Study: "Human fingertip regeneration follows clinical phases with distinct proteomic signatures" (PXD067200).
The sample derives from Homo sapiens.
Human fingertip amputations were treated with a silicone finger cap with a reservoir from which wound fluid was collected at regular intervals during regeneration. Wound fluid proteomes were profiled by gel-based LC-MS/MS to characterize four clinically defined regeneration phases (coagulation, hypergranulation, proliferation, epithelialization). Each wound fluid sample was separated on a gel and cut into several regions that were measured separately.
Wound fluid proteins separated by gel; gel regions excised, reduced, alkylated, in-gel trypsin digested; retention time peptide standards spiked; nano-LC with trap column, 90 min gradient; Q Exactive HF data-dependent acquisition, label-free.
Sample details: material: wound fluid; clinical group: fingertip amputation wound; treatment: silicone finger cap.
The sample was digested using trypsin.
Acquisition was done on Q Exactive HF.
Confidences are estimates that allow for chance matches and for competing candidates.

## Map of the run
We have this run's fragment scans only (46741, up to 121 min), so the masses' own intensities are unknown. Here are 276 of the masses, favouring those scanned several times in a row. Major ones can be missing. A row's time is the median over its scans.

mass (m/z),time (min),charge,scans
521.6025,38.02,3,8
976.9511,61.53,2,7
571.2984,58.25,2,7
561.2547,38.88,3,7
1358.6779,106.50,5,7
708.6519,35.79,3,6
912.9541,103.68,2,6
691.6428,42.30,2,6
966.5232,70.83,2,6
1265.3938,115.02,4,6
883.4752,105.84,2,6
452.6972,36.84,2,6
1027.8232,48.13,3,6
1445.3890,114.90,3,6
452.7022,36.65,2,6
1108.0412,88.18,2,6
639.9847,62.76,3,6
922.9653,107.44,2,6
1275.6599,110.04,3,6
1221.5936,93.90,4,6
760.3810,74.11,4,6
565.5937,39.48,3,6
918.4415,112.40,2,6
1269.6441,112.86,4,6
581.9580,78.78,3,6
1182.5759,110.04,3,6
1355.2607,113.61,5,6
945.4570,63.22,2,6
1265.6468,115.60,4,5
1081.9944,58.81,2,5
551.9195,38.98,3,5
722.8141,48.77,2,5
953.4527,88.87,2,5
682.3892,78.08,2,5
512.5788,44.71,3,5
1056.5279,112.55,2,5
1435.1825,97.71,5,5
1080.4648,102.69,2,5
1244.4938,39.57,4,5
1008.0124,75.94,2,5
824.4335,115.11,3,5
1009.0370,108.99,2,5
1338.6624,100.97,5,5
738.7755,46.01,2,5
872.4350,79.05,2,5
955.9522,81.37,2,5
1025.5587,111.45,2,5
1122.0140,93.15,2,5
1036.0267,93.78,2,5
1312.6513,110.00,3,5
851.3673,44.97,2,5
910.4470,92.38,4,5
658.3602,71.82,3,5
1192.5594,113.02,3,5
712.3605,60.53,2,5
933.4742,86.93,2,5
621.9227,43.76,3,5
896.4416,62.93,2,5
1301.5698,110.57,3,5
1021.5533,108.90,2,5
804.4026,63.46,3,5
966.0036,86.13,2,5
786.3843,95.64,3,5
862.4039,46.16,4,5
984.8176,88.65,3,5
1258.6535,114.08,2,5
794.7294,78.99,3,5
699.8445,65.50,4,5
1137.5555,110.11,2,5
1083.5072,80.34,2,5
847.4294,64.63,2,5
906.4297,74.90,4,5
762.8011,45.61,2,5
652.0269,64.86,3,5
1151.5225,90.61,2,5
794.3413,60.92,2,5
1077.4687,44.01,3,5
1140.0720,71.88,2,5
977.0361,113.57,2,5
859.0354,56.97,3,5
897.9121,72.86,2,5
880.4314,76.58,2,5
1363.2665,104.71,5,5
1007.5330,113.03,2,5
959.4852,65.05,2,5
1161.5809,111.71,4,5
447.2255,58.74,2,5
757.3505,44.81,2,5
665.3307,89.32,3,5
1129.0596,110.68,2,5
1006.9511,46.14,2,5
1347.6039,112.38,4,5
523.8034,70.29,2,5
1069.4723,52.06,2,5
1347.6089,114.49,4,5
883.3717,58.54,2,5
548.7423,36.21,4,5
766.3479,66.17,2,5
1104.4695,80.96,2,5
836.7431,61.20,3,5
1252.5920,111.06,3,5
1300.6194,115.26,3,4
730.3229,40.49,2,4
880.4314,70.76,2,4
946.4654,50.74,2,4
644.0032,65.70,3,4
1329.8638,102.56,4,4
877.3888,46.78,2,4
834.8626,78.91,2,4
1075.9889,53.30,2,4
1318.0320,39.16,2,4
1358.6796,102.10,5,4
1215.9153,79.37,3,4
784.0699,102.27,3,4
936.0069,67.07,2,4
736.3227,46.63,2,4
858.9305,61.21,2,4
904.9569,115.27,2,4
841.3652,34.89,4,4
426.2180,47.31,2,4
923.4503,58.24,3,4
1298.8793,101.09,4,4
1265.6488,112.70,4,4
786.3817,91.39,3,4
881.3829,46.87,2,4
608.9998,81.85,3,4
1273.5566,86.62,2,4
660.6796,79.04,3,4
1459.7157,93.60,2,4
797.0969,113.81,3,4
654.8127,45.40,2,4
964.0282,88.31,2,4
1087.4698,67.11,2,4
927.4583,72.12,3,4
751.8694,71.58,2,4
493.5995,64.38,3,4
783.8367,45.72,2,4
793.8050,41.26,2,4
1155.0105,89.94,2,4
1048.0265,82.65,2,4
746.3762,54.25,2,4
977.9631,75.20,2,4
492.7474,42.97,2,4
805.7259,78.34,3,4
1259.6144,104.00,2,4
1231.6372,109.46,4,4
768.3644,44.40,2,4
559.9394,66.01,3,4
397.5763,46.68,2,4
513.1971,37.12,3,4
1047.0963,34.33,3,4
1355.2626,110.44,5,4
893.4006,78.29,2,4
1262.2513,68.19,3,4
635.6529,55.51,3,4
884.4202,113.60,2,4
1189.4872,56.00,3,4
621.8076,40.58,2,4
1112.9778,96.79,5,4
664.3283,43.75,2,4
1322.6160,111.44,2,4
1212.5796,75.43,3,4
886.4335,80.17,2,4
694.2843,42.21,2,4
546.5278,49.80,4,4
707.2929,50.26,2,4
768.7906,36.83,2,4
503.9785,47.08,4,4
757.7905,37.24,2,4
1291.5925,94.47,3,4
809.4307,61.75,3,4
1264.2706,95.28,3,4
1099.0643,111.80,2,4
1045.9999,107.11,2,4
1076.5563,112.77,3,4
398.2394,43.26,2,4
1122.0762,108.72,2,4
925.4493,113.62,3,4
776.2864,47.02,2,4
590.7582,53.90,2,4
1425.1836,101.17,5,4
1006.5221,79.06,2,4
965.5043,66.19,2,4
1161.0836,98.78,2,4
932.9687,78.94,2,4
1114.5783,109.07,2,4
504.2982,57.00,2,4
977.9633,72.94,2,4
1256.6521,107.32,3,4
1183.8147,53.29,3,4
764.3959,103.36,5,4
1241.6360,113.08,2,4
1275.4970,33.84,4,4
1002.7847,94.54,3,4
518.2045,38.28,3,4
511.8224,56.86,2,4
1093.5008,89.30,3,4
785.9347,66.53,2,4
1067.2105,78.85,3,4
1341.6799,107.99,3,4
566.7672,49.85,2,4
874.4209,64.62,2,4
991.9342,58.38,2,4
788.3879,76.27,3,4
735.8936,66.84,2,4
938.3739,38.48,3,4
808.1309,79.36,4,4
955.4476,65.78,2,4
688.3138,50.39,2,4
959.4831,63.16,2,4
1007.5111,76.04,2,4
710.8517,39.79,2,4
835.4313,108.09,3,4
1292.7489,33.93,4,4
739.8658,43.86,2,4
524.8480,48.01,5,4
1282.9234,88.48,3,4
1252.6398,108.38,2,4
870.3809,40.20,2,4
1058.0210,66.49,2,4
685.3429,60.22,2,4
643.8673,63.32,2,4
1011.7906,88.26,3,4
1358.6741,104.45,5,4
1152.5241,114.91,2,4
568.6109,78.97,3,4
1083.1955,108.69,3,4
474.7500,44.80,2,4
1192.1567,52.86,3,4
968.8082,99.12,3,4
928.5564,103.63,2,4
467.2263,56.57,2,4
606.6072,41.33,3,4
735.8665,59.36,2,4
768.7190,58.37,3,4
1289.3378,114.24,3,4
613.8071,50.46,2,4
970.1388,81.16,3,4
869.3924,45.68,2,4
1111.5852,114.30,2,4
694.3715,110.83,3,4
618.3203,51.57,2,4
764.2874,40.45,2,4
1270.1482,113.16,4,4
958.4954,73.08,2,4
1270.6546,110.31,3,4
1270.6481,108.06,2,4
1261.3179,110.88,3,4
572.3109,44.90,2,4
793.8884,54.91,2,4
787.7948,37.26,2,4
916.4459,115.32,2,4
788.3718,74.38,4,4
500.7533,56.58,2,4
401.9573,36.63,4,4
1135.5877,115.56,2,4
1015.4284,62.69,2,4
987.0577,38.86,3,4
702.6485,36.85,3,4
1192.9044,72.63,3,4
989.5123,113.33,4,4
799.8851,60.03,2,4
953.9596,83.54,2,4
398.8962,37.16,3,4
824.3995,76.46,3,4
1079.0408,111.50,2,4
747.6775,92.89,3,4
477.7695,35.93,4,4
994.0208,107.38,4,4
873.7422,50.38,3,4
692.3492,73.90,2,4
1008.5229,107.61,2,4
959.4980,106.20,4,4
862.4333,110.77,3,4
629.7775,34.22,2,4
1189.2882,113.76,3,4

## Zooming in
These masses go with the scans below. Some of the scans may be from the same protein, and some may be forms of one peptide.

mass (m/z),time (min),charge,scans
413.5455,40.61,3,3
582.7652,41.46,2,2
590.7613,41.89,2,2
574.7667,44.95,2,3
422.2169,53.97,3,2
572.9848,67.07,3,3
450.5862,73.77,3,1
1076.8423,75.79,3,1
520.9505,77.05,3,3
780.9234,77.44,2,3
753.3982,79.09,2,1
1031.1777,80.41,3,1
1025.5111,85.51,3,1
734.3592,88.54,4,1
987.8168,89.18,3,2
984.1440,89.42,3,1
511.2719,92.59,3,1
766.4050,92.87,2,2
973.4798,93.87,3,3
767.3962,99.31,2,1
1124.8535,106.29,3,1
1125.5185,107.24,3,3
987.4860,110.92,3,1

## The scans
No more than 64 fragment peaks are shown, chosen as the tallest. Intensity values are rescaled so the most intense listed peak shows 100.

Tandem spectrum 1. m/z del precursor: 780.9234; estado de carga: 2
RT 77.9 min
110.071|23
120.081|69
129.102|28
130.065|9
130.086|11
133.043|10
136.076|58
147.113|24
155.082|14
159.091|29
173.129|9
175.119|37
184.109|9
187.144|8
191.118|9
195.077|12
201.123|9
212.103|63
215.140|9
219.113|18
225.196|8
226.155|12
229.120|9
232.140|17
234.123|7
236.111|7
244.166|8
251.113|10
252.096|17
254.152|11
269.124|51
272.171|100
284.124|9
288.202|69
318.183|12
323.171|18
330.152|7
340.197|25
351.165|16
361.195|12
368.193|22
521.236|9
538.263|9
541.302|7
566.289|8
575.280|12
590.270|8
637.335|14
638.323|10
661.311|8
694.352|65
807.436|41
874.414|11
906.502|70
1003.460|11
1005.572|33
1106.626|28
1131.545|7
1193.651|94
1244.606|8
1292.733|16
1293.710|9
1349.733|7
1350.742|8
Candidate peptides:
1. NPGVSTVVLGAYDLR (confidence 0.99)
From: Azurocidin (AZU1, P20160)
Peak assignments: y11 = 1193.65 | y8 = 906.50 | y2 = 288.20 | y6 = 694.35 | b2 = 212.10 | imm. Y = 136.08 | b3 = 269.12 | y7 = 807.44 | y1 = 175.12 | y9 = 1005.57 | y10 = 1106.63 | a4 = 340.20 | b4 = 368.19 | b3-NH3 = 252.10 | b4-NH3 = 351.17 | y5 = 637.34 | int PG = 155.08 | b2-NH3 = 195.08 | int PGV = 254.15 | b3-H2O = 251.11 | int TV = 201.12 | a2 = 184.11 | int TV-CO = 173.13 | int DL = 229.12 | b6-H2O = 538.26 | y4 = 566.29 | y13 isotope = 1350.74 | y13 = 1349.73

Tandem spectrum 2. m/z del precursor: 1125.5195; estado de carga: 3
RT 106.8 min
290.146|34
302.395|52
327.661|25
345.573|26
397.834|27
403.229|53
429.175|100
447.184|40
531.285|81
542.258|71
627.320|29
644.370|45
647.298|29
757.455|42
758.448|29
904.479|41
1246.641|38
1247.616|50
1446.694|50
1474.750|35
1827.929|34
Candidate peptides:
1. QTFSISSMSENGYDPQQN[Deamidated]LNDLM[Oxidation]LLQLDR (confidence 0.55)
2. QTFSISSMSENGYDPQQNLN[Deamidated]DLM[Oxidation]LLQLDR (confidence 0.30)
3. something unlisted (confidence 0.15)
The fragments leave the site open.
From: Azurocidin (AZU1, P20160)
Peak assignments, assuming the first: y4 = 531.29 | y3 = 403.23 | y5 = 644.37 | y6 = 757.46 | y7 = 904.48 | b4-NH3 = 447.18 | y10 = 1246.64 | y12 = 1474.75 | y2 = 290.15 | y15 = 1827.93 | b6-NH3 = 647.30

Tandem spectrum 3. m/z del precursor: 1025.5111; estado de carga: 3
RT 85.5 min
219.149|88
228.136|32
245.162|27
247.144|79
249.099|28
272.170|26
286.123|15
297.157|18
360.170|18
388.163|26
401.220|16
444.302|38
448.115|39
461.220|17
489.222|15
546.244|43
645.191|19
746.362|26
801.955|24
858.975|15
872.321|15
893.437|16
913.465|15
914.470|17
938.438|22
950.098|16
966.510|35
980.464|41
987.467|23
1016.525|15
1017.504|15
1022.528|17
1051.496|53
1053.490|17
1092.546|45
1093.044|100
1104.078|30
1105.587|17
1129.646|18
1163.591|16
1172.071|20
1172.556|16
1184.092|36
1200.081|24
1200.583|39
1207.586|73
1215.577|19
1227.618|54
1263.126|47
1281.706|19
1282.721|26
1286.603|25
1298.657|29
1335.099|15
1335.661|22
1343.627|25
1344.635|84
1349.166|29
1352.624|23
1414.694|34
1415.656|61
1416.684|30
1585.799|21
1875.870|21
Candidate peptides:
1. FVMTAASC[Carbamidomethyl]FQSQNPGVSTVVLGAYDLRR (confidence 0.90)
From: Azurocidin (AZU1, P20160)
Peak assignments: a2 = 219.15 | b2 = 247.14 | y22^2 = 1227.62 | y23^2 = 1263.13 | y3 = 444.30 | y21^2 = 1184.09 | y18^2 = 966.51 | y26^2 = 1414.69 | y20^2 = 1104.08 | y25^2 = 1349.17 | y24^2 = 1298.66 | y15^2 = 801.96 | b3-H2O = 360.17 | b4-H2O = 461.22 | y16^2 = 858.98

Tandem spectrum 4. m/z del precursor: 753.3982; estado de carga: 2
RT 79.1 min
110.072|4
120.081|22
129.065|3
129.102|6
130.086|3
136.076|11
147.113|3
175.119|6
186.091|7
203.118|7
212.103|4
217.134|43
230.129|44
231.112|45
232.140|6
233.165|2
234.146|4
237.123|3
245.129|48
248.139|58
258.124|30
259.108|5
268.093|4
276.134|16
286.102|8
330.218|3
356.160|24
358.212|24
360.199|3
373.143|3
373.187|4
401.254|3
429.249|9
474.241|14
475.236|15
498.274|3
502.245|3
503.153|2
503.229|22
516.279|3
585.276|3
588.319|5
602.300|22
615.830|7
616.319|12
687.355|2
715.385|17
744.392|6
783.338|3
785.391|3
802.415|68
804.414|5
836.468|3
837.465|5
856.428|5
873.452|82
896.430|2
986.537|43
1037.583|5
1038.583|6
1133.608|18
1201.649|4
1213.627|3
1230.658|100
Candidate peptides:
1. QFPFLASIQNQGR (confidence 0.99)
From: Azurocidin (AZU1, P20160)
Peak assignments: y11 = 1230.66 | y8 = 873.45 | y7 = 802.42 | a2 = 248.14 | int FP = 245.13 | int FP-CO = 217.13 | y9 = 986.54 | b2-H2O = 258.12 | b3-NH3 = 356.16 | int PFL = 358.21 | imm. F = 120.08 | y5 = 602.30 | b4-NH3 = 503.23 | y10 = 1133.61 | y6 = 715.39 | b2 = 276.13 | y4 = 474.24 | b5-NH3 = 616.32 | int PFLA = 429.25 | y11^2 = 615.83 | y1 = 175.12 | y2 = 232.14 | precursor-H2O^2 = 744.39 | b2-NH3 = 259.11 | y8-NH3 = 856.43 | b3 = 373.19 | y7-NH3 = 785.39 | y11-NH3 = 1213.63 | y3 = 360.20 | int PFLAS = 516.28 | y5-NH3 = 585.28 | b4-H2O = 502.25 | b6-NH3 = 687.36

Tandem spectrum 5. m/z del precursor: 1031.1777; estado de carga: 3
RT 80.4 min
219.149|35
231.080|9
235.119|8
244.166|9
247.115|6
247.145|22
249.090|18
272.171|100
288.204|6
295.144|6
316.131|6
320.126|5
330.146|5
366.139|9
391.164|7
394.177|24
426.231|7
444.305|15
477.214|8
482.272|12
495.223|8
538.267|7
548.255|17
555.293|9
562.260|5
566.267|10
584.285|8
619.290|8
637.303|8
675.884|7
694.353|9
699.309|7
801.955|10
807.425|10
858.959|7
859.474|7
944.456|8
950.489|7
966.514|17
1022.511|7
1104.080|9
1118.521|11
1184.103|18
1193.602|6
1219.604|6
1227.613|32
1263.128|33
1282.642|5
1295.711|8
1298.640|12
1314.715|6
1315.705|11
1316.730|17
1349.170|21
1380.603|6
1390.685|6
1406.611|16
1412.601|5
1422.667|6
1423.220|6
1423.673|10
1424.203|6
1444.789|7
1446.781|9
Candidate peptides:
1. FVM[Oxidation]TAASC[Carbamidomethyl]FQSQNPGVSTVVLGAYDLRR as its M+1 isotope (confidence 0.90)
From: Azurocidin (AZU1, P20160)
Peak assignments: a2 = 219.15 | y23^2 = 1263.13 | y22^2 = 1227.61 | b3 = 394.18 | b2 = 247.15 | y25^2 = 1349.17 | int M[Oxidation]T = 249.09 | y21^2 = 1184.10 | y18^2 = 966.51 | b5-H2O = 548.26 | y3 = 444.31 | y8^2 = 482.27 | y24^2 = 1298.64 | b5 = 566.27 | y15^2 = 801.96 | int M[Oxidation]T-H2O = 231.08 | y20^2 = 1104.08 | b6 = 637.30 | b4 = 495.22 | b4-H2O = 477.21 | b6-H2O = 619.29 | int M[Oxidation]TAA = 391.16 | a5 = 538.27 | y16^2 = 858.96 | y26-CH4SO^2 = 1390.69 | y26^2 = 1422.67 | int M[Oxidation]TA = 320.13

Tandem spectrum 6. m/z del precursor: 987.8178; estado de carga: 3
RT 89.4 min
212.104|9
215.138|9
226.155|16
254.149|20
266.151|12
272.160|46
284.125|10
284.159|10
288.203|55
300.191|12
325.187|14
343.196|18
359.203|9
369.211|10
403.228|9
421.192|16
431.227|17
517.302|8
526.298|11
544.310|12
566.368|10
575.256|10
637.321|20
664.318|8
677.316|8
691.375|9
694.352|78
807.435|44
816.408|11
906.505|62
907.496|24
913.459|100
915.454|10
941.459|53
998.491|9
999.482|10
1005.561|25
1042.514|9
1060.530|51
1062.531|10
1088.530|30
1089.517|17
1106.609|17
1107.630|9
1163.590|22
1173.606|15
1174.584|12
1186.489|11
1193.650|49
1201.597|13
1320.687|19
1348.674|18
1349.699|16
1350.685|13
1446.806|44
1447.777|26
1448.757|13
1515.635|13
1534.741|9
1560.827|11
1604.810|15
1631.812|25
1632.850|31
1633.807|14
Compared with scan 1, the neutral mass is about 1400.60 Da heavier. Shared peaks include that scan's y2, y5, y6, y7, y8, y9, y10 and y11.
Candidate peptides:
1. [Carbamyl]-FVMTAASC[Carbamidomethyl]FQSQNPGVSTVVLGAYDLR (confidence 0.70)
2. something unlisted (confidence 0.30)
From: Azurocidin (AZU1, P20160), if the peptide is right
Peak assignments: y6 = 694.35 | y8 = 906.51 | y2 = 288.20 | y11 = 1193.65 | y7 = 807.44 | y14 = 1446.81 | y9 = 1005.56 | int PGV = 254.15 | y5 = 637.32 | y10 = 1106.61 | b3 = 421.19 | b13 = 1515.64 | int TVV = 300.19 | y15 = 1560.83 | b10 = 1186.49 | b5-H2O = 575.26 | y3 = 403.23 | y6-NH3 = 677.32 | b6 = 664.32

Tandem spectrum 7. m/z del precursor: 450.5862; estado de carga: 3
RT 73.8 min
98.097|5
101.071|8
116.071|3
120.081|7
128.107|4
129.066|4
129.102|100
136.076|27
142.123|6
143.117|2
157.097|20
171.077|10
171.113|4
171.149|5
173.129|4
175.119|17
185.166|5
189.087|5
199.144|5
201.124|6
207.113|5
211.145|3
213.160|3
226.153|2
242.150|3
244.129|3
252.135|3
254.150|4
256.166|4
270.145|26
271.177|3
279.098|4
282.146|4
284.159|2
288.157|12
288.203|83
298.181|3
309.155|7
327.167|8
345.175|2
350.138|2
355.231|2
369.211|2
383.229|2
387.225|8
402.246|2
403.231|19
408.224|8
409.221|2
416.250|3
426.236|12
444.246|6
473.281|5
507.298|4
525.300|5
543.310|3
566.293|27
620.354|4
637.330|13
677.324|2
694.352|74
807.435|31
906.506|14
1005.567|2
Relative to scan 1, the neutral mass is about 211.10 Da lighter. The peaks in common include scan 1's y1, y2, y4, y5, y6, y7, y8 and y9. Shifted by that mass: that scan's b4 to 157.10 (b2 here).
Candidate peptides:
1. GVSTVVLGAYDLR (confidence 0.99)
From: Azurocidin (AZU1, P20160)
Peak assignments: a2 = 129.10 | y2 = 288.20 | y6 = 694.35 | y7 = 807.44 | imm. Y = 136.08 | y4 = 566.29 | int VST-H2O = 270.15 | b2 = 157.10 | y3 = 403.23 | y1 = 175.12 | y8 = 906.51 | y5 = 637.33 | b5-H2O = 426.24 | int VST = 288.16 | int ST-H2O = 171.08 | b4-H2O = 327.17 | int GA-CO = 101.07 | int VSTV = 387.23 | int TV = 201.12 | b5 = 444.25 | int VV-CO = 171.15 | int ST = 189.09 | b6-H2O = 525.30 | int VV = 199.14 | int VL-CO = 185.17 | int TV-CO = 173.13 | int LG = 171.11 | int GA = 129.07 | int YD = 279.10 | b3 = 244.13 | int VL = 213.16 | y2-NH3 = 271.18 | int LGA = 242.15 | a5 = 416.25 | b6 = 543.31 | y6-NH3 = 677.32 | y9 = 1005.57 | int LG-CO = 143.12 | b4 = 345.18

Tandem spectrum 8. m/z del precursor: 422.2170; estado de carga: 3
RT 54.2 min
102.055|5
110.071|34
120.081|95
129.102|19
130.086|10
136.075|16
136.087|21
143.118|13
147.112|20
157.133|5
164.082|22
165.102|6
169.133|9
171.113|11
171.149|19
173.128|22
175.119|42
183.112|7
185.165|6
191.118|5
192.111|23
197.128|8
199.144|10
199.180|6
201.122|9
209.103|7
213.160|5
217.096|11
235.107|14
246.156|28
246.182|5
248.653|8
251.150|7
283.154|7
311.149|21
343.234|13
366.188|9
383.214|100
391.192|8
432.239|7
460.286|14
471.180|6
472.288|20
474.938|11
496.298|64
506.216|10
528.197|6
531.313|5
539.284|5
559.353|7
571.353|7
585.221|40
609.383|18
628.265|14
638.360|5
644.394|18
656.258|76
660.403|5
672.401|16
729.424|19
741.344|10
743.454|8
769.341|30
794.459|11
Candidate peptides:
1. [Delta:H(2)C(2)]-HFC[Carbamidomethyl]GGALIHAR (confidence 0.85)
2. something unlisted (confidence 0.15)
From: Azurocidin (AZU1, P20160)
Peak assignments: y3 = 383.21 | imm. F = 120.08 | b6 = 656.26 | y4 = 496.30 | y1 = 175.12 | b5 = 585.22 | imm. H = 110.07 | b7 = 769.34 | y2 = 246.16 | y3^2 = 192.11 | b1 = 164.08 | a1 = 136.09 | b2 = 311.15 | y5 = 609.38 | a6 = 628.27 | y8 = 794.46 | a7 = 741.34 | y3-NH3 = 366.19 | y4^2 = 248.65 | int IH = 251.15 | a2 = 283.15 | int HA = 209.10 | b3 = 471.18 | b4 = 528.20

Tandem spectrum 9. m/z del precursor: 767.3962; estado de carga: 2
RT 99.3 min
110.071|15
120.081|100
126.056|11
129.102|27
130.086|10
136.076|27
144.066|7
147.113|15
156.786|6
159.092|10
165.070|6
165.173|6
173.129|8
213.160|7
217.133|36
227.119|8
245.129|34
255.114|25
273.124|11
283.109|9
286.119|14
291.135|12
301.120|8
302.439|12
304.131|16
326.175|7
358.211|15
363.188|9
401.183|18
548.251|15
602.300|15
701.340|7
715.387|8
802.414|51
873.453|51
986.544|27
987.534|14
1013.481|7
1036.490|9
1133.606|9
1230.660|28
Compared with scan 4, the neutral mass is about 28.00 Da heavier. The peaks in common include that scan's y5, y6, y7, y8, y9, y10 and y11. Moved by the same mass: scan 4's b2 to 304.13, b3 to 401.18.
Candidate peptides:
1. [Formyl]-QFPFLASIQNQGR (confidence 0.90)
From: Azurocidin (AZU1, P20160)
Peak assignments: imm. F = 120.08 | y8 = 873.45 | y7 = 802.41 | int FP-CO = 217.13 | int FP = 245.13 | y11 = 1230.66 | y9 = 986.54 | b3 = 401.18 | b2 = 304.13 | y5 = 602.30 | b4 = 548.25 | int PFL = 358.21 | b2-H2O = 286.12 | y10 = 1133.61 | y6 = 715.39

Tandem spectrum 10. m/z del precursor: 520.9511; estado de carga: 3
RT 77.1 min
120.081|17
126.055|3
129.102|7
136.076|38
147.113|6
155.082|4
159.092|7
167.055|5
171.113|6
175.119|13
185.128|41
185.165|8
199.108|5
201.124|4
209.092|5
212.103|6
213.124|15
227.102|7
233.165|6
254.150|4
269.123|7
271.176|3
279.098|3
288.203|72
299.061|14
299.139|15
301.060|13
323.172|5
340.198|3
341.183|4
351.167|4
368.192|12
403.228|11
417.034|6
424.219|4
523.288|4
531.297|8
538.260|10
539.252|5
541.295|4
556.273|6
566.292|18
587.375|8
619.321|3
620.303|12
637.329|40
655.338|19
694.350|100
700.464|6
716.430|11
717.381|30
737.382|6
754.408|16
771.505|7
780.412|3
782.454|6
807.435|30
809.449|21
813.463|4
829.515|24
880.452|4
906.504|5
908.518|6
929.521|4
Same neutral mass as scan 1, at another charge. Recurring here: that scan's b4, y1, y2, y4, y5, y6, y7 and y8.
Candidate peptides:
1. NPGVSTVVLGAYDLR (confidence 0.99)
From: Azurocidin (AZU1, P20160)
Peak assignments: y6 = 694.35 | y2 = 288.20 | y5 = 637.33 | imm. Y = 136.08 | y7 = 807.44 | b7 = 655.34 | y4 = 566.29 | b8 = 754.41 | y1 = 175.12 | y5-NH3 = 620.30 | b4 = 368.19 | y3 = 403.23 | b6-H2O = 538.26 | b3 = 269.12 | b8-NH3 = 737.38 | int LG = 171.11 | b6 = 556.27 | b2 = 212.10 | y8 = 906.50 | int PGVS = 341.18 | int PGV = 254.15 | int PGVSTV = 541.30 | int TV = 201.12 | int PG = 155.08 | b4-NH3 = 351.17 | y5-H2O = 619.32 | a4 = 340.20 | int YD = 279.10 | y2-NH3 = 271.18

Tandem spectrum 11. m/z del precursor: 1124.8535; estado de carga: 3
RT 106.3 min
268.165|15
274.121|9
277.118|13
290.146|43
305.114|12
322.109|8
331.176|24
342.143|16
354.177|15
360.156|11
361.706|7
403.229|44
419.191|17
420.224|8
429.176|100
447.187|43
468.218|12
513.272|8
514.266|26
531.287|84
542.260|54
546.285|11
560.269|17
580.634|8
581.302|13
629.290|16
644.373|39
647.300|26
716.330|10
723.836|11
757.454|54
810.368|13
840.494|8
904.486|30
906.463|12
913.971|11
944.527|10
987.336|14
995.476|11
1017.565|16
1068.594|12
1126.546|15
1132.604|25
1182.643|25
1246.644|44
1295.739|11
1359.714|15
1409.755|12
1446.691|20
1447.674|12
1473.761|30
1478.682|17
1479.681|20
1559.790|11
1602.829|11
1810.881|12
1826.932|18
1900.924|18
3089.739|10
Candidate peptides:
1. [Gln->pyro-Glu]-QTFSISSM[Oxidation]SENGYDPQQNLNDLM[Oxidation]LLQLDR (confidence 0.99)
From: Azurocidin (AZU1, P20160)
Peak assignments: b4-H2O = 429.18 | y4 = 531.29 | y6 = 757.45 | b5-H2O = 542.26 | y3 = 403.23 | y10 = 1246.64 | b4 = 447.19 | y2 = 290.15 | y5 = 644.37 | y12 = 1473.76 | y7 = 904.49 | b6 = 647.30 | y4-NH3 = 514.27 | y10-CH4SO = 1182.64 | y9 = 1132.60 | y15 = 1826.93 | a4 = 419.19 | b5 = 560.27 | b3-H2O = 342.14 | b6-H2O = 629.29 | y8 = 1017.57 | y11 = 1359.71 | int PQQ = 354.18 | int PQQNL = 581.30 | int PQQN = 468.22 | y9-CH4SO = 1068.59 | b3 = 360.16 | y15^2 = 913.97 | b7-H2O = 716.33 | y7-CH4SO = 840.49 | y4-H2O = 513.27

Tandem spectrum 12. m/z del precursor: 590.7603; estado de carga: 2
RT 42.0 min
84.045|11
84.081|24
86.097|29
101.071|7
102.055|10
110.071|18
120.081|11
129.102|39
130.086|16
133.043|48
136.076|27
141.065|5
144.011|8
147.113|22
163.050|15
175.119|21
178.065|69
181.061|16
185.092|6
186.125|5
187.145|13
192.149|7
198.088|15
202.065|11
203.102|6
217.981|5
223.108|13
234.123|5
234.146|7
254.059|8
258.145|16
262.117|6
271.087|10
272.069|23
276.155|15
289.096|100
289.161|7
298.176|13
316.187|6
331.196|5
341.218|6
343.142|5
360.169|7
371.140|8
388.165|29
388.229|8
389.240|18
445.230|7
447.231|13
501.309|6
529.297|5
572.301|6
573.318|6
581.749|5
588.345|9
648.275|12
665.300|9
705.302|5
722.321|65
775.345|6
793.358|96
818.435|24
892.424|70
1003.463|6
Candidate peptides:
1. C[Carbamidomethyl]QVAGW[Dioxidation]GSQR (confidence 0.90)
From: Azurocidin (AZU1, P20160)
Peak assignments: b2 = 289.10 | y7 = 793.36 | y8 = 892.42 | y6 = 722.32 | a1 = 133.04 | b3 = 388.17 | b2-NH3 = 272.07 | y1 = 175.12 | y4 = 447.23 | y5-NH3 = 648.28 | imm. Q-NH3 = 84.05 | b2-H2O = 271.09 | y5 = 665.30 | b3-NH3 = 371.14 | a3 = 360.17 | imm. Q = 101.07 | y9-NH3 = 1003.46 | y7-H2O = 775.35 | y6-NH3 = 705.30

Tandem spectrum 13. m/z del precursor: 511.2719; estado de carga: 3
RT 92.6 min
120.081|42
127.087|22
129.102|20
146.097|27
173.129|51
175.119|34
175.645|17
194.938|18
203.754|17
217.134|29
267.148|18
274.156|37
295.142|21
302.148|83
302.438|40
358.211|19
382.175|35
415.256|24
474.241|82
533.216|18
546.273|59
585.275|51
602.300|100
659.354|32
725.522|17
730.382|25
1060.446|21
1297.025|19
Against scan 4, the neutral mass is about 26.01 Da heavier. Shared peaks include scan 4's y1, y4 and y5. Shifted by that mass: that scan's b2 to 302.15.
Candidate peptides:
1. [Delta:H(2)C(2)]-QFPFLASIQNQGR (confidence 0.90)
From: Azurocidin (AZU1, P20160)
Peak assignments: y5 = 602.30 | b2 = 302.15 | y4 = 474.24 | b4 = 546.27 | y5-NH3 = 585.28 | imm. F = 120.08 | a2 = 274.16 | b3-NH3 = 382.18 | y1 = 175.12 | b5 = 659.35 | b6 = 730.38 | a1 = 127.09 | int PFL = 358.21

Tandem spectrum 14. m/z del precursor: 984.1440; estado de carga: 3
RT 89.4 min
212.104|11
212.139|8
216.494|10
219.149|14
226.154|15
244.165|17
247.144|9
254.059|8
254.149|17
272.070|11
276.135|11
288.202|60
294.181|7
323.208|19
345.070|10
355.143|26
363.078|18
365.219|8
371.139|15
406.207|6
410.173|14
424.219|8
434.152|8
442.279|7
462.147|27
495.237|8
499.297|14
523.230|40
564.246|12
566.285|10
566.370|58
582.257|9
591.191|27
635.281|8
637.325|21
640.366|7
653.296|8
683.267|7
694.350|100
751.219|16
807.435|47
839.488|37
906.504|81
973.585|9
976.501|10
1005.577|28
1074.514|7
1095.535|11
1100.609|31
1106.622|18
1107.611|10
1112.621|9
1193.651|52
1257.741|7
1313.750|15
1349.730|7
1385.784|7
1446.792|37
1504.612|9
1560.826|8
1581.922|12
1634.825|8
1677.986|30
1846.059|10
Relative to scan 1, this peptide measures about 1389.58 Da heavier. Shared peaks include that scan's y5, y6, y7, y8, y9, y10, y11 and y13.
Candidate peptides:
1. FVM[Dioxidation]TAASC[Carbamidomethyl]FQSQNPGVSTVVLGAYDLR (confidence 0.90)
From: Azurocidin (AZU1, P20160)
Peak assignments: y6 = 694.35 | y8 = 906.50 | y2 = 288.20 | y11 = 1193.65 | y7 = 807.44 | y14 = 1446.79 | y9 = 1005.58 | y5 = 637.33 | y10 = 1106.62 | int PGV = 254.15 | b3 = 410.17 | a2 = 219.15 | b5-H2O = 564.25 | int FQ = 276.14 | int NP = 212.10 | b5 = 582.26 | b2 = 247.14 | b13 = 1504.61 | b6 = 653.30 | b6-H2O = 635.28 | y15 = 1560.83 | y13 = 1349.73

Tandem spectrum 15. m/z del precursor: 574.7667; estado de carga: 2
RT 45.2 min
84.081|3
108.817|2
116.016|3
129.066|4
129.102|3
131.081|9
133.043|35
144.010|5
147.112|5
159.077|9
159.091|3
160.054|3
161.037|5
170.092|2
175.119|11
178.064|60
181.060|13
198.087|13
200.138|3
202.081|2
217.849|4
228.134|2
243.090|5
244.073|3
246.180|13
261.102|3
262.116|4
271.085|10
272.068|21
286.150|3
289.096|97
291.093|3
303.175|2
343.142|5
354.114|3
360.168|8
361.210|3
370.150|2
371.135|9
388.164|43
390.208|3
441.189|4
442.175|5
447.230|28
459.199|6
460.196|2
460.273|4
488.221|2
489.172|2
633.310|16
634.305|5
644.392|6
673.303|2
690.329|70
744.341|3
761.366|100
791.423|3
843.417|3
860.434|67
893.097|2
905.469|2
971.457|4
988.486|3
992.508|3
Compared with scan 12, this peptide measures about 31.99 Da lighter. Recurring here: scan 12's b2, b3, y1 and y4. Moved by the same mass: that scan's y5 to 633.31, y6 to 690.33, y7 to 761.37, y8 to 860.43.
Candidate peptides:
1. C[Carbamidomethyl]QVAGWGSQR (confidence 0.99)
From: Azurocidin (AZU1, P20160)
Peak assignments: y7 = 761.37 | b2 = 289.10 | y6 = 690.33 | y8 = 860.43 | b3 = 388.16 | a1 = 133.04 | y4 = 447.23 | b2-NH3 = 272.07 | y5 = 633.31 | y1 = 175.12 | b2-H2O = 271.09 | b3-NH3 = 371.14 | a3 = 360.17 | b4 = 459.20 | b4-NH3 = 442.18 | int AG = 129.07 | y9-NH3 = 971.46 | b4-H2O = 441.19 | imm. W = 159.09 | y8-NH3 = 843.42 | y2-NH3 = 286.15 | y7-NH3 = 744.34 | y9 = 988.49 | a2 = 261.10 | y3 = 390.21 | int QV-CO = 200.14 | b3-H2O = 370.15 | y2 = 303.18 | y6-NH3 = 673.30 | int QV = 228.13

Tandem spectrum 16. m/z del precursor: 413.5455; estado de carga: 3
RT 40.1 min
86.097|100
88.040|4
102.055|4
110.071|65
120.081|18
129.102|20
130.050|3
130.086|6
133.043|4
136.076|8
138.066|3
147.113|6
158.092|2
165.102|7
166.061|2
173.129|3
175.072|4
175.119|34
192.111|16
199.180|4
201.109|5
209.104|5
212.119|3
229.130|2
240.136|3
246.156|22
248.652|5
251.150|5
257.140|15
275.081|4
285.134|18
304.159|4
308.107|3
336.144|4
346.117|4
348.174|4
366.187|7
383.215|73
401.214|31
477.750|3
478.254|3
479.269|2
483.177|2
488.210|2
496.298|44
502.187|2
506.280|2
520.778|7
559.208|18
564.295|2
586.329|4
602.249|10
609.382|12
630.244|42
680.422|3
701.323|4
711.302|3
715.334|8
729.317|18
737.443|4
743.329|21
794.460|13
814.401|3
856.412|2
Relative to scan 8, this peptide measures about 26.01 Da lighter. The peaks in common include scan 8's y1, y2, y3, y3^2, y4, y4^2, y5 and y8. Shifted by that mass: scan 8's b2 to 285.13, b4 to 502.19, b5 to 559.21, b6 to 630.24, b7 to 743.33.
Candidate peptides:
1. HFC[Carbamidomethyl]GGALIHAR (confidence 0.99)
From: Azurocidin (AZU1, P20160)
Peak assignments: imm. L/I = 86.10 | y3 = 383.22 | imm. H = 110.07 | y4 = 496.30 | b6 = 630.24 | y1 = 175.12 | y2 = 246.16 | b7 = 743.33 | b2 = 285.13 | imm. F = 120.08 | b5 = 559.21 | y3^2 = 192.11 | a2 = 257.14 | y8 = 794.46 | y5 = 609.38 | a6 = 602.25 | a7 = 715.33 | y3-NH3 = 366.19 | y4^2 = 248.65 | int IH = 251.15 | int HA = 209.10 | y7 = 737.44 | int C[Carbamidomethyl]GG = 275.08 | int C[Carbamidomethyl]GGA = 346.12 | imm. C(cam) = 133.04 | y6 = 680.42 | int FC[Carbamidomethyl] = 308.11 | y9^2 isotope = 478.25 | y9^2 = 477.75 | y1-NH3 = 158.09 | y2-NH3 = 229.13 | b4 = 502.19 | b8 = 856.41 | y4-NH3 = 479.27

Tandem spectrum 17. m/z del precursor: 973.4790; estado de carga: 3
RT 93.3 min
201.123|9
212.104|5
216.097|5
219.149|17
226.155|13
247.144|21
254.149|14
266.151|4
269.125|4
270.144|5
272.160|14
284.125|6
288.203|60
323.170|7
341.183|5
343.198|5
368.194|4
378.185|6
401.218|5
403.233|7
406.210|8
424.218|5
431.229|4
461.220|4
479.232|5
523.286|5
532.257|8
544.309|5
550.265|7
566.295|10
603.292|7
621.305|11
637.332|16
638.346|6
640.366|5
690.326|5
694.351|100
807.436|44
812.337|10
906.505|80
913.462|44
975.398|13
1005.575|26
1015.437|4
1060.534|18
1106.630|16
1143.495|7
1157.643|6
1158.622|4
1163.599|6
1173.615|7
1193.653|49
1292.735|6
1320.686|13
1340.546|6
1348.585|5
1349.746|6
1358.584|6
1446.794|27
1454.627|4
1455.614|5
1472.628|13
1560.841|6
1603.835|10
Compared with scan 14, the neutral mass is about 31.99 Da lighter. The peaks in common include scan 14's y7, y8, y9, y10, y11, y13, y14 and y15. Moved by the same mass: scan 14's b3 to 378.19, b5 to 550.27, b6 to 621.31, b13 to 1472.63.
Candidate peptides:
1. FVMTAASC[Carbamidomethyl]FQSQNPGVSTVVLGAYDLR (confidence 0.99)
From: Azurocidin (AZU1, P20160)
Peak assignments: y6 = 694.35 | y8 = 906.51 | y2 = 288.20 | y11 = 1193.65 | y7 = 807.44 | y14 = 1446.79 | y9 = 1005.58 | b2 = 247.14 | a2 = 219.15 | y5 = 637.33 | y10 = 1106.63 | int PGV = 254.15 | b13 = 1472.63 | b6 = 621.31 | y4 = 566.30 | int TV = 201.12 | b5-H2O = 532.26 | b10 = 1143.50 | b5 = 550.27 | b6-H2O = 603.29 | y3 = 403.23 | y12 = 1292.74 | b3 = 378.19 | b12 = 1358.58 | y13 = 1349.75 | y15 = 1560.84 | y12-NH3^2 = 638.35 | int QS = 216.10 | int PGVS = 341.18 | b7-H2O = 690.33 | b13-NH3 = 1455.61 | b4 = 479.23 | int NP = 212.10 | b13-H2O = 1454.63 | b4-H2O = 461.22 | b9 = 1015.44 | int NPGV = 368.19 | int NPG = 269.13

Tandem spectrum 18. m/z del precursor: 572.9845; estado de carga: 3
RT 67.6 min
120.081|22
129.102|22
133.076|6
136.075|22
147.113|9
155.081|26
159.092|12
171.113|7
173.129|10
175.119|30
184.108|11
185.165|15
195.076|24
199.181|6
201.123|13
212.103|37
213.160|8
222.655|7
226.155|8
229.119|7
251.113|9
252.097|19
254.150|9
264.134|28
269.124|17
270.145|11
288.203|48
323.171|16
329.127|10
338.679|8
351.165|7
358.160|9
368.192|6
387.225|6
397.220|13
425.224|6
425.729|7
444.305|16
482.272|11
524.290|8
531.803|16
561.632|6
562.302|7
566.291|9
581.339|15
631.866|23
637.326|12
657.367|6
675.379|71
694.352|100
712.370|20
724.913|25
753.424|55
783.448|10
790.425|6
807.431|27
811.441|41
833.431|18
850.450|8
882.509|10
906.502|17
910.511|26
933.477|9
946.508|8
Relative to scan 1, this peptide measures about 156.10 Da heavier. Recurring here: that scan's b2, b3, b4 and y1. Shifted by that mass: scan 1's y2 to 444.31 (y3 here), y6 to 850.45 (y7 here).
Candidate peptides:
1. NPGVSTVVLGAYDLRR (confidence 0.99)
From: Azurocidin (AZU1, P20160)
Peak assignments: y12^2 = 675.38 | y14^2 = 753.42 | b2 = 212.10 | y1 = 175.12 | int PG = 155.08 | y13^2 = 724.91 | b2-NH3 = 195.08 | y11^2 = 631.87 | imm. Y = 136.08 | b3-NH3 = 252.10 | y7-NH3 = 833.43 | b3 = 269.12 | b10-H2O = 906.50 | y3 = 444.31 | y9^2 = 531.80 | int VL-CO = 185.17 | y10^2 = 581.34 | y6^2 = 397.22 | int TV = 201.12 | b7-H2O = 637.33 | a2 = 184.11 | y8^2 = 482.27 | int TV-CO = 173.13 | b3-H2O = 251.11 | int PGV = 254.15 | int VL = 213.16 | y8-NH3 = 946.51 | y7 = 850.45 | int LG = 171.11 | int DL = 229.12 | b4-NH3 = 351.17 | y3^2 = 222.66 | y7^2 = 425.73 | int VSTV = 387.23 | b4 = 368.19

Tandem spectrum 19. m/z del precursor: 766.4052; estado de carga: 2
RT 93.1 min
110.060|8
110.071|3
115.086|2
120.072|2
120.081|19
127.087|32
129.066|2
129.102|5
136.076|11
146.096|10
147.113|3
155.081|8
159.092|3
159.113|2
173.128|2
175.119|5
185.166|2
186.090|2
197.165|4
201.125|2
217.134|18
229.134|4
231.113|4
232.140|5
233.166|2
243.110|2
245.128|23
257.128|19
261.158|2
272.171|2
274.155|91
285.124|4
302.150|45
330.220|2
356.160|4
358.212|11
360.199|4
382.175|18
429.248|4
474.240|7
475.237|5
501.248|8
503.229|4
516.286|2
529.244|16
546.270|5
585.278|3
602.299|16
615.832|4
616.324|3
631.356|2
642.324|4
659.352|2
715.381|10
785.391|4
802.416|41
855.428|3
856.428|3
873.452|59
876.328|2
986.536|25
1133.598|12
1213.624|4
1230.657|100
The same neutral mass as scan 13, at another charge. Recurring here: that scan's b2, b4, b5, y1, y4 and y5.
Candidate peptides:
1. [Delta:H(2)C(2)]-QFPFLASIQNQGR (confidence 0.80)
2. something unlisted (confidence 0.20)
From: Azurocidin (AZU1, P20160), if the peptide is right
Peak assignments: y11 = 1230.66 | a2 = 274.16 | y8 = 873.45 | b2 = 302.15 | y7 = 802.42 | a1 = 127.09 | y9 = 986.54 | int FP = 245.13 | imm. F = 120.08 | int FP-CO = 217.13 | b3-NH3 = 382.18 | y5 = 602.30 | b4-NH3 = 529.24 | y10 = 1133.60 | int PFL = 358.21 | y6 = 715.38 | b1 = 155.08 | y4 = 474.24 | y2 = 232.14 | b4 = 546.27 | y1 = 175.12 | y11-NH3 = 1213.62 | y11^2 = 615.83 | int PFLA = 429.25 | b5-NH3 = 642.32 | y7-NH3 = 785.39 | b2-NH3 = 285.12 | y3 = 360.20 | y5-NH3 = 585.28 | y8-NH3 = 856.43 | int SI = 201.13 | int SI-CO = 173.13 | int FL = 261.16 | a5 = 631.36 | int QN = 243.11 | int FL-CO = 233.17 | b5 = 659.35

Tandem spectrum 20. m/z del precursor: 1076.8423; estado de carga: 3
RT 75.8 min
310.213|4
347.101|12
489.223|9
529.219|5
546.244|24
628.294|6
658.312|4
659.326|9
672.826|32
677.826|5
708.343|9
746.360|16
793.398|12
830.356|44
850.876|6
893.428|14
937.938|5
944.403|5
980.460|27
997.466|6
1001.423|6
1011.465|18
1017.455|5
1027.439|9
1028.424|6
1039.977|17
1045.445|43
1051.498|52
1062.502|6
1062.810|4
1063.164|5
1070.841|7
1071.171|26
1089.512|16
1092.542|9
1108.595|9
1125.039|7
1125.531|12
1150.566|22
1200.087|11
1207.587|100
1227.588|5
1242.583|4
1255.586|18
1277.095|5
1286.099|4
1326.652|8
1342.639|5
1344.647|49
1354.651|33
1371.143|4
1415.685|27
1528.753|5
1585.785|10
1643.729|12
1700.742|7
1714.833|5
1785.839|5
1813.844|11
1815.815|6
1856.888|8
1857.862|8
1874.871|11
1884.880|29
Candidate peptides:
1. RGGIC[Carbamidomethyl]NGDGGTPLVC[Carbamidomethyl]EGLAHGVASFSLGPC[Carbamidomethyl]GR (confidence 0.99)
From: Azurocidin (AZU1, P20160)
Peak assignments: y12 = 1207.59 | y10 = 1051.50 | y13 = 1344.65 | b8 = 830.36 | b11 = 1045.45 | b14 = 1354.65 | y13^2 = 672.83 | b19 = 1884.88 | y14 = 1415.69 | y9 = 980.46 | precursor-NH3^3 = 1071.17 | y5 = 546.24 | y11 = 1150.57 | b13 = 1255.59 | b20^2 = 1011.47 | b21^2 = 1039.98 | y7 = 746.36 | b22^2 = 1089.51 | y8 = 893.43 | b16 = 1643.73 | int C[Carbamidomethyl]EG = 347.10 | y16^2 = 793.40 | b23^2 isotope = 1125.53 | y18 = 1874.87 | b18 = 1813.84 | y24^2 = 1200.09 | y16 = 1585.79 | y6 = 659.33 | b11-H2O = 1027.44 | y21^2 = 1092.54 | y4 = 489.22 | y14^2 = 708.34 | a14 = 1326.65 | b23^2 = 1125.04 | precursor-H2O^3 = 1070.84 | b17 = 1700.74 | b11-NH3 = 1028.42 | b17^2 = 850.88 | b13^2 = 628.29 | y18^2 = 937.94 | a11 = 1017.46 | y17 = 1714.83 | b10 = 944.40 | a13 = 1227.59 | b26-NH3^2 = 1277.10 | y5-NH3 = 529.22 | y15 = 1528.75 | a18 = 1785.84 | b14^2 = 677.83 | y26^2 = 1286.10 | int PLV = 310.21 | b6 = 658.31

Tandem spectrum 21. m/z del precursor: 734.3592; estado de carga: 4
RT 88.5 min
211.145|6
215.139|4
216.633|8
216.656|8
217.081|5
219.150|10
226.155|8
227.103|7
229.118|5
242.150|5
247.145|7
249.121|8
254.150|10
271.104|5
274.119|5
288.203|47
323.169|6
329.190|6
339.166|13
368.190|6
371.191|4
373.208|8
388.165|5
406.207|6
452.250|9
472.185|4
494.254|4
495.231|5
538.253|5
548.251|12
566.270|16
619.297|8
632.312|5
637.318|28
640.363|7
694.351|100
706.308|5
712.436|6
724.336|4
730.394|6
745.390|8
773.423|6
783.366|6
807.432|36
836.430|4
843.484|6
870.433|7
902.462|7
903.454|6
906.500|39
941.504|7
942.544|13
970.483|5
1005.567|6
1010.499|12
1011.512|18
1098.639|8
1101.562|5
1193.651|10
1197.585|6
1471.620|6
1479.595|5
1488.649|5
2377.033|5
Compared with scan 17, this peptide measures about 15.99 Da heavier. The peaks in common include that scan's b2, y2, y6, y7, y8, y9 and y11. Shifted by that mass: that scan's b4 to 495.23, b5 to 566.27, b13 to 1488.65.
Candidate peptides:
1. FVM[Oxidation]TAASC[Carbamidomethyl]FQSQNPGVSTVVLGAYDLR (confidence 0.90)
From: Azurocidin (AZU1, P20160)
Peak assignments: y6 = 694.35 | y2 = 288.20 | y8 = 906.50 | y7 = 807.43 | b5 = 566.27 | y6-NH3^2 = 339.17 | b5-H2O = 548.25 | a2 = 219.15 | y11 = 1193.65 | int PGV = 254.15 | b6-H2O = 619.30 | b2 = 247.15 | y9 = 1005.57 | int NPGV = 368.19 | b13-NH3 = 1471.62 | b13 = 1488.65 | int DL = 229.12 | b4 = 495.23 | int LGA = 242.15 | y16-NH3^2 = 836.43 | b7 = 724.34

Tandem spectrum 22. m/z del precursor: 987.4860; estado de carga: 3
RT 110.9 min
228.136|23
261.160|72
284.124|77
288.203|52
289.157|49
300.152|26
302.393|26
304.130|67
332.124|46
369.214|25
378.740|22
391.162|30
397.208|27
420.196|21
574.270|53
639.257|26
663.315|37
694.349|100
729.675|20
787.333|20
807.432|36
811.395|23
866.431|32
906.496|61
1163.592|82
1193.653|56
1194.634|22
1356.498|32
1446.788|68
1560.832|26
Candidate peptides:
1. [Acetyl]-FVMTAASC[Carbamidomethyl]FQSQNPGVSTVVLGAYDLR (confidence 0.40)
2. something unlisted (confidence 0.60)
From: Azurocidin (AZU1, P20160), if the peptide is right
Peak assignments: y6 = 694.35 | a2 = 261.16 | y14 = 1446.79 | int MTA = 304.13 | y8 = 906.50 | y11 = 1193.65 | b5-H2O = 574.27 | y2 = 288.20 | b2 = 289.16 | b6 = 663.32 | y7 = 807.43 | y15 = 1560.83 | b3 = 420.20

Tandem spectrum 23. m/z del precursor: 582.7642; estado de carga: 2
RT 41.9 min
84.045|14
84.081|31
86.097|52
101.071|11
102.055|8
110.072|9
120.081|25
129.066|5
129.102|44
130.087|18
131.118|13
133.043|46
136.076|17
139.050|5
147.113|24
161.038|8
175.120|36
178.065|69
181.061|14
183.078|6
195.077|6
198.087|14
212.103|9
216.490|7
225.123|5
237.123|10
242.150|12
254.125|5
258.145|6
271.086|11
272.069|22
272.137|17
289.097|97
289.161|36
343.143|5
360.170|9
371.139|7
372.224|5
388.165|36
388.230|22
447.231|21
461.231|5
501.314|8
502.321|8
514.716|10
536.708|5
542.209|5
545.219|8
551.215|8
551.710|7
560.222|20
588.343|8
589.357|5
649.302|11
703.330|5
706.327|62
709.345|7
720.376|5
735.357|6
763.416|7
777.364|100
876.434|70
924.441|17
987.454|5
Compared with scan 15, the neutral mass is about 15.99 Da heavier. Recurring here: that scan's b2, b3, y1 and y4. Shifted by that mass: that scan's y5 to 649.30, y6 to 706.33, y7 to 777.36, y8 to 876.43.
Candidate peptides:
1. C[Carbamidomethyl]QVAGW[Oxidation]GSQR (confidence 0.90)
From: Azurocidin (AZU1, P20160)
Peak assignments: y7 = 777.36 | b2 = 289.10 | y8 = 876.43 | y6 = 706.33 | a1 = 133.04 | b3 = 388.17 | y1 = 175.12 | b2-NH3 = 272.07 | y4 = 447.23 | imm. Q-NH3 = 84.05 | b2-H2O = 271.09 | y5 = 649.30 | imm. Q = 101.07 | a3 = 360.17 | b3-NH3 = 371.14 | int AG = 129.07

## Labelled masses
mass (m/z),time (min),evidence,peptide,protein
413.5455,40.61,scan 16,HFC[Carbamidomethyl]GGALIHAR,AZU1
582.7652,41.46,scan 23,C[Carbamidomethyl]QVAGW[Oxidation]GSQR,AZU1
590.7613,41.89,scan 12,C[Carbamidomethyl]QVAGW[Dioxidation]GSQR,AZU1
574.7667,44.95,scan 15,C[Carbamidomethyl]QVAGWGSQR,AZU1
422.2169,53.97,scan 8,[Delta:H(2)C(2)]-HFC[Carbamidomethyl]GGALIHAR,AZU1
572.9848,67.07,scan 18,NPGVSTVVLGAYDLRR,AZU1
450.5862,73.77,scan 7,GVSTVVLGAYDLR,AZU1
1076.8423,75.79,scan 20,RGGIC[Carbamidomethyl]NGDGGTPLVC[Carbamidomethyl]EGLAHGVASFSLGPC[Carbamidomethyl]GR,AZU1
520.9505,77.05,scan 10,NPGVSTVVLGAYDLR,AZU1
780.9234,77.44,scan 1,NPGVSTVVLGAYDLR,AZU1
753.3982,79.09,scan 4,QFPFLASIQNQGR,AZU1
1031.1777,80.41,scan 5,FVM[Oxidation]TAASC[Carbamidomethyl]FQSQNPGVSTVVLGAYDLRR as its M+1 isotope,AZU1
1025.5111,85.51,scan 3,FVMTAASC[Carbamidomethyl]FQSQNPGVSTVVLGAYDLRR,AZU1
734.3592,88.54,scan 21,FVM[Oxidation]TAASC[Carbamidomethyl]FQSQNPGVSTVVLGAYDLR,AZU1
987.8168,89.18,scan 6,[Carbamyl]-FVMTAASC[Carbamidomethyl]FQSQNPGVSTVVLGAYDLR (uncertain),"AZU1, if the peptide is right"
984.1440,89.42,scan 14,FVM[Dioxidation]TAASC[Carbamidomethyl]FQSQNPGVSTVVLGAYDLR,AZU1
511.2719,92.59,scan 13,[Delta:H(2)C(2)]-QFPFLASIQNQGR,AZU1
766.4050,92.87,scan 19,[Delta:H(2)C(2)]-QFPFLASIQNQGR (uncertain),"AZU1, if the peptide is right"
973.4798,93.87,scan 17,FVMTAASC[Carbamidomethyl]FQSQNPGVSTVVLGAYDLR,AZU1
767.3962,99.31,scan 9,[Formyl]-QFPFLASIQNQGR,AZU1
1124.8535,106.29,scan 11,[Gln->pyro-Glu]-QTFSISSM[Oxidation]SENGYDPQQNLNDLM[Oxidation]LLQLDR,AZU1
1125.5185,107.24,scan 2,QTFSISSMSENGYDPQQN[Deamidated]LNDLM[Oxidation]LLQLDR (site uncertain),AZU1
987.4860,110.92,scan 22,[Acetyl]-FVMTAASC[Carbamidomethyl]FQSQNPGVSTVVLGAYDLR (only a guess),"AZU1, if the peptide is right"

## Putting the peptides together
- Scans 1, 2, 3, 4, 5, 7, 8, 9, 10, 11, 12, 13, 14, 15, 16, 17, 18, 20, 21 and 23: 10 peptides of Azurocidin (AZU1, P20160). These scans cover residues 37-88, 95-123, 149-158 and 193-224 of its 251 residues. Scans 6, 19 and 22 may belong here too.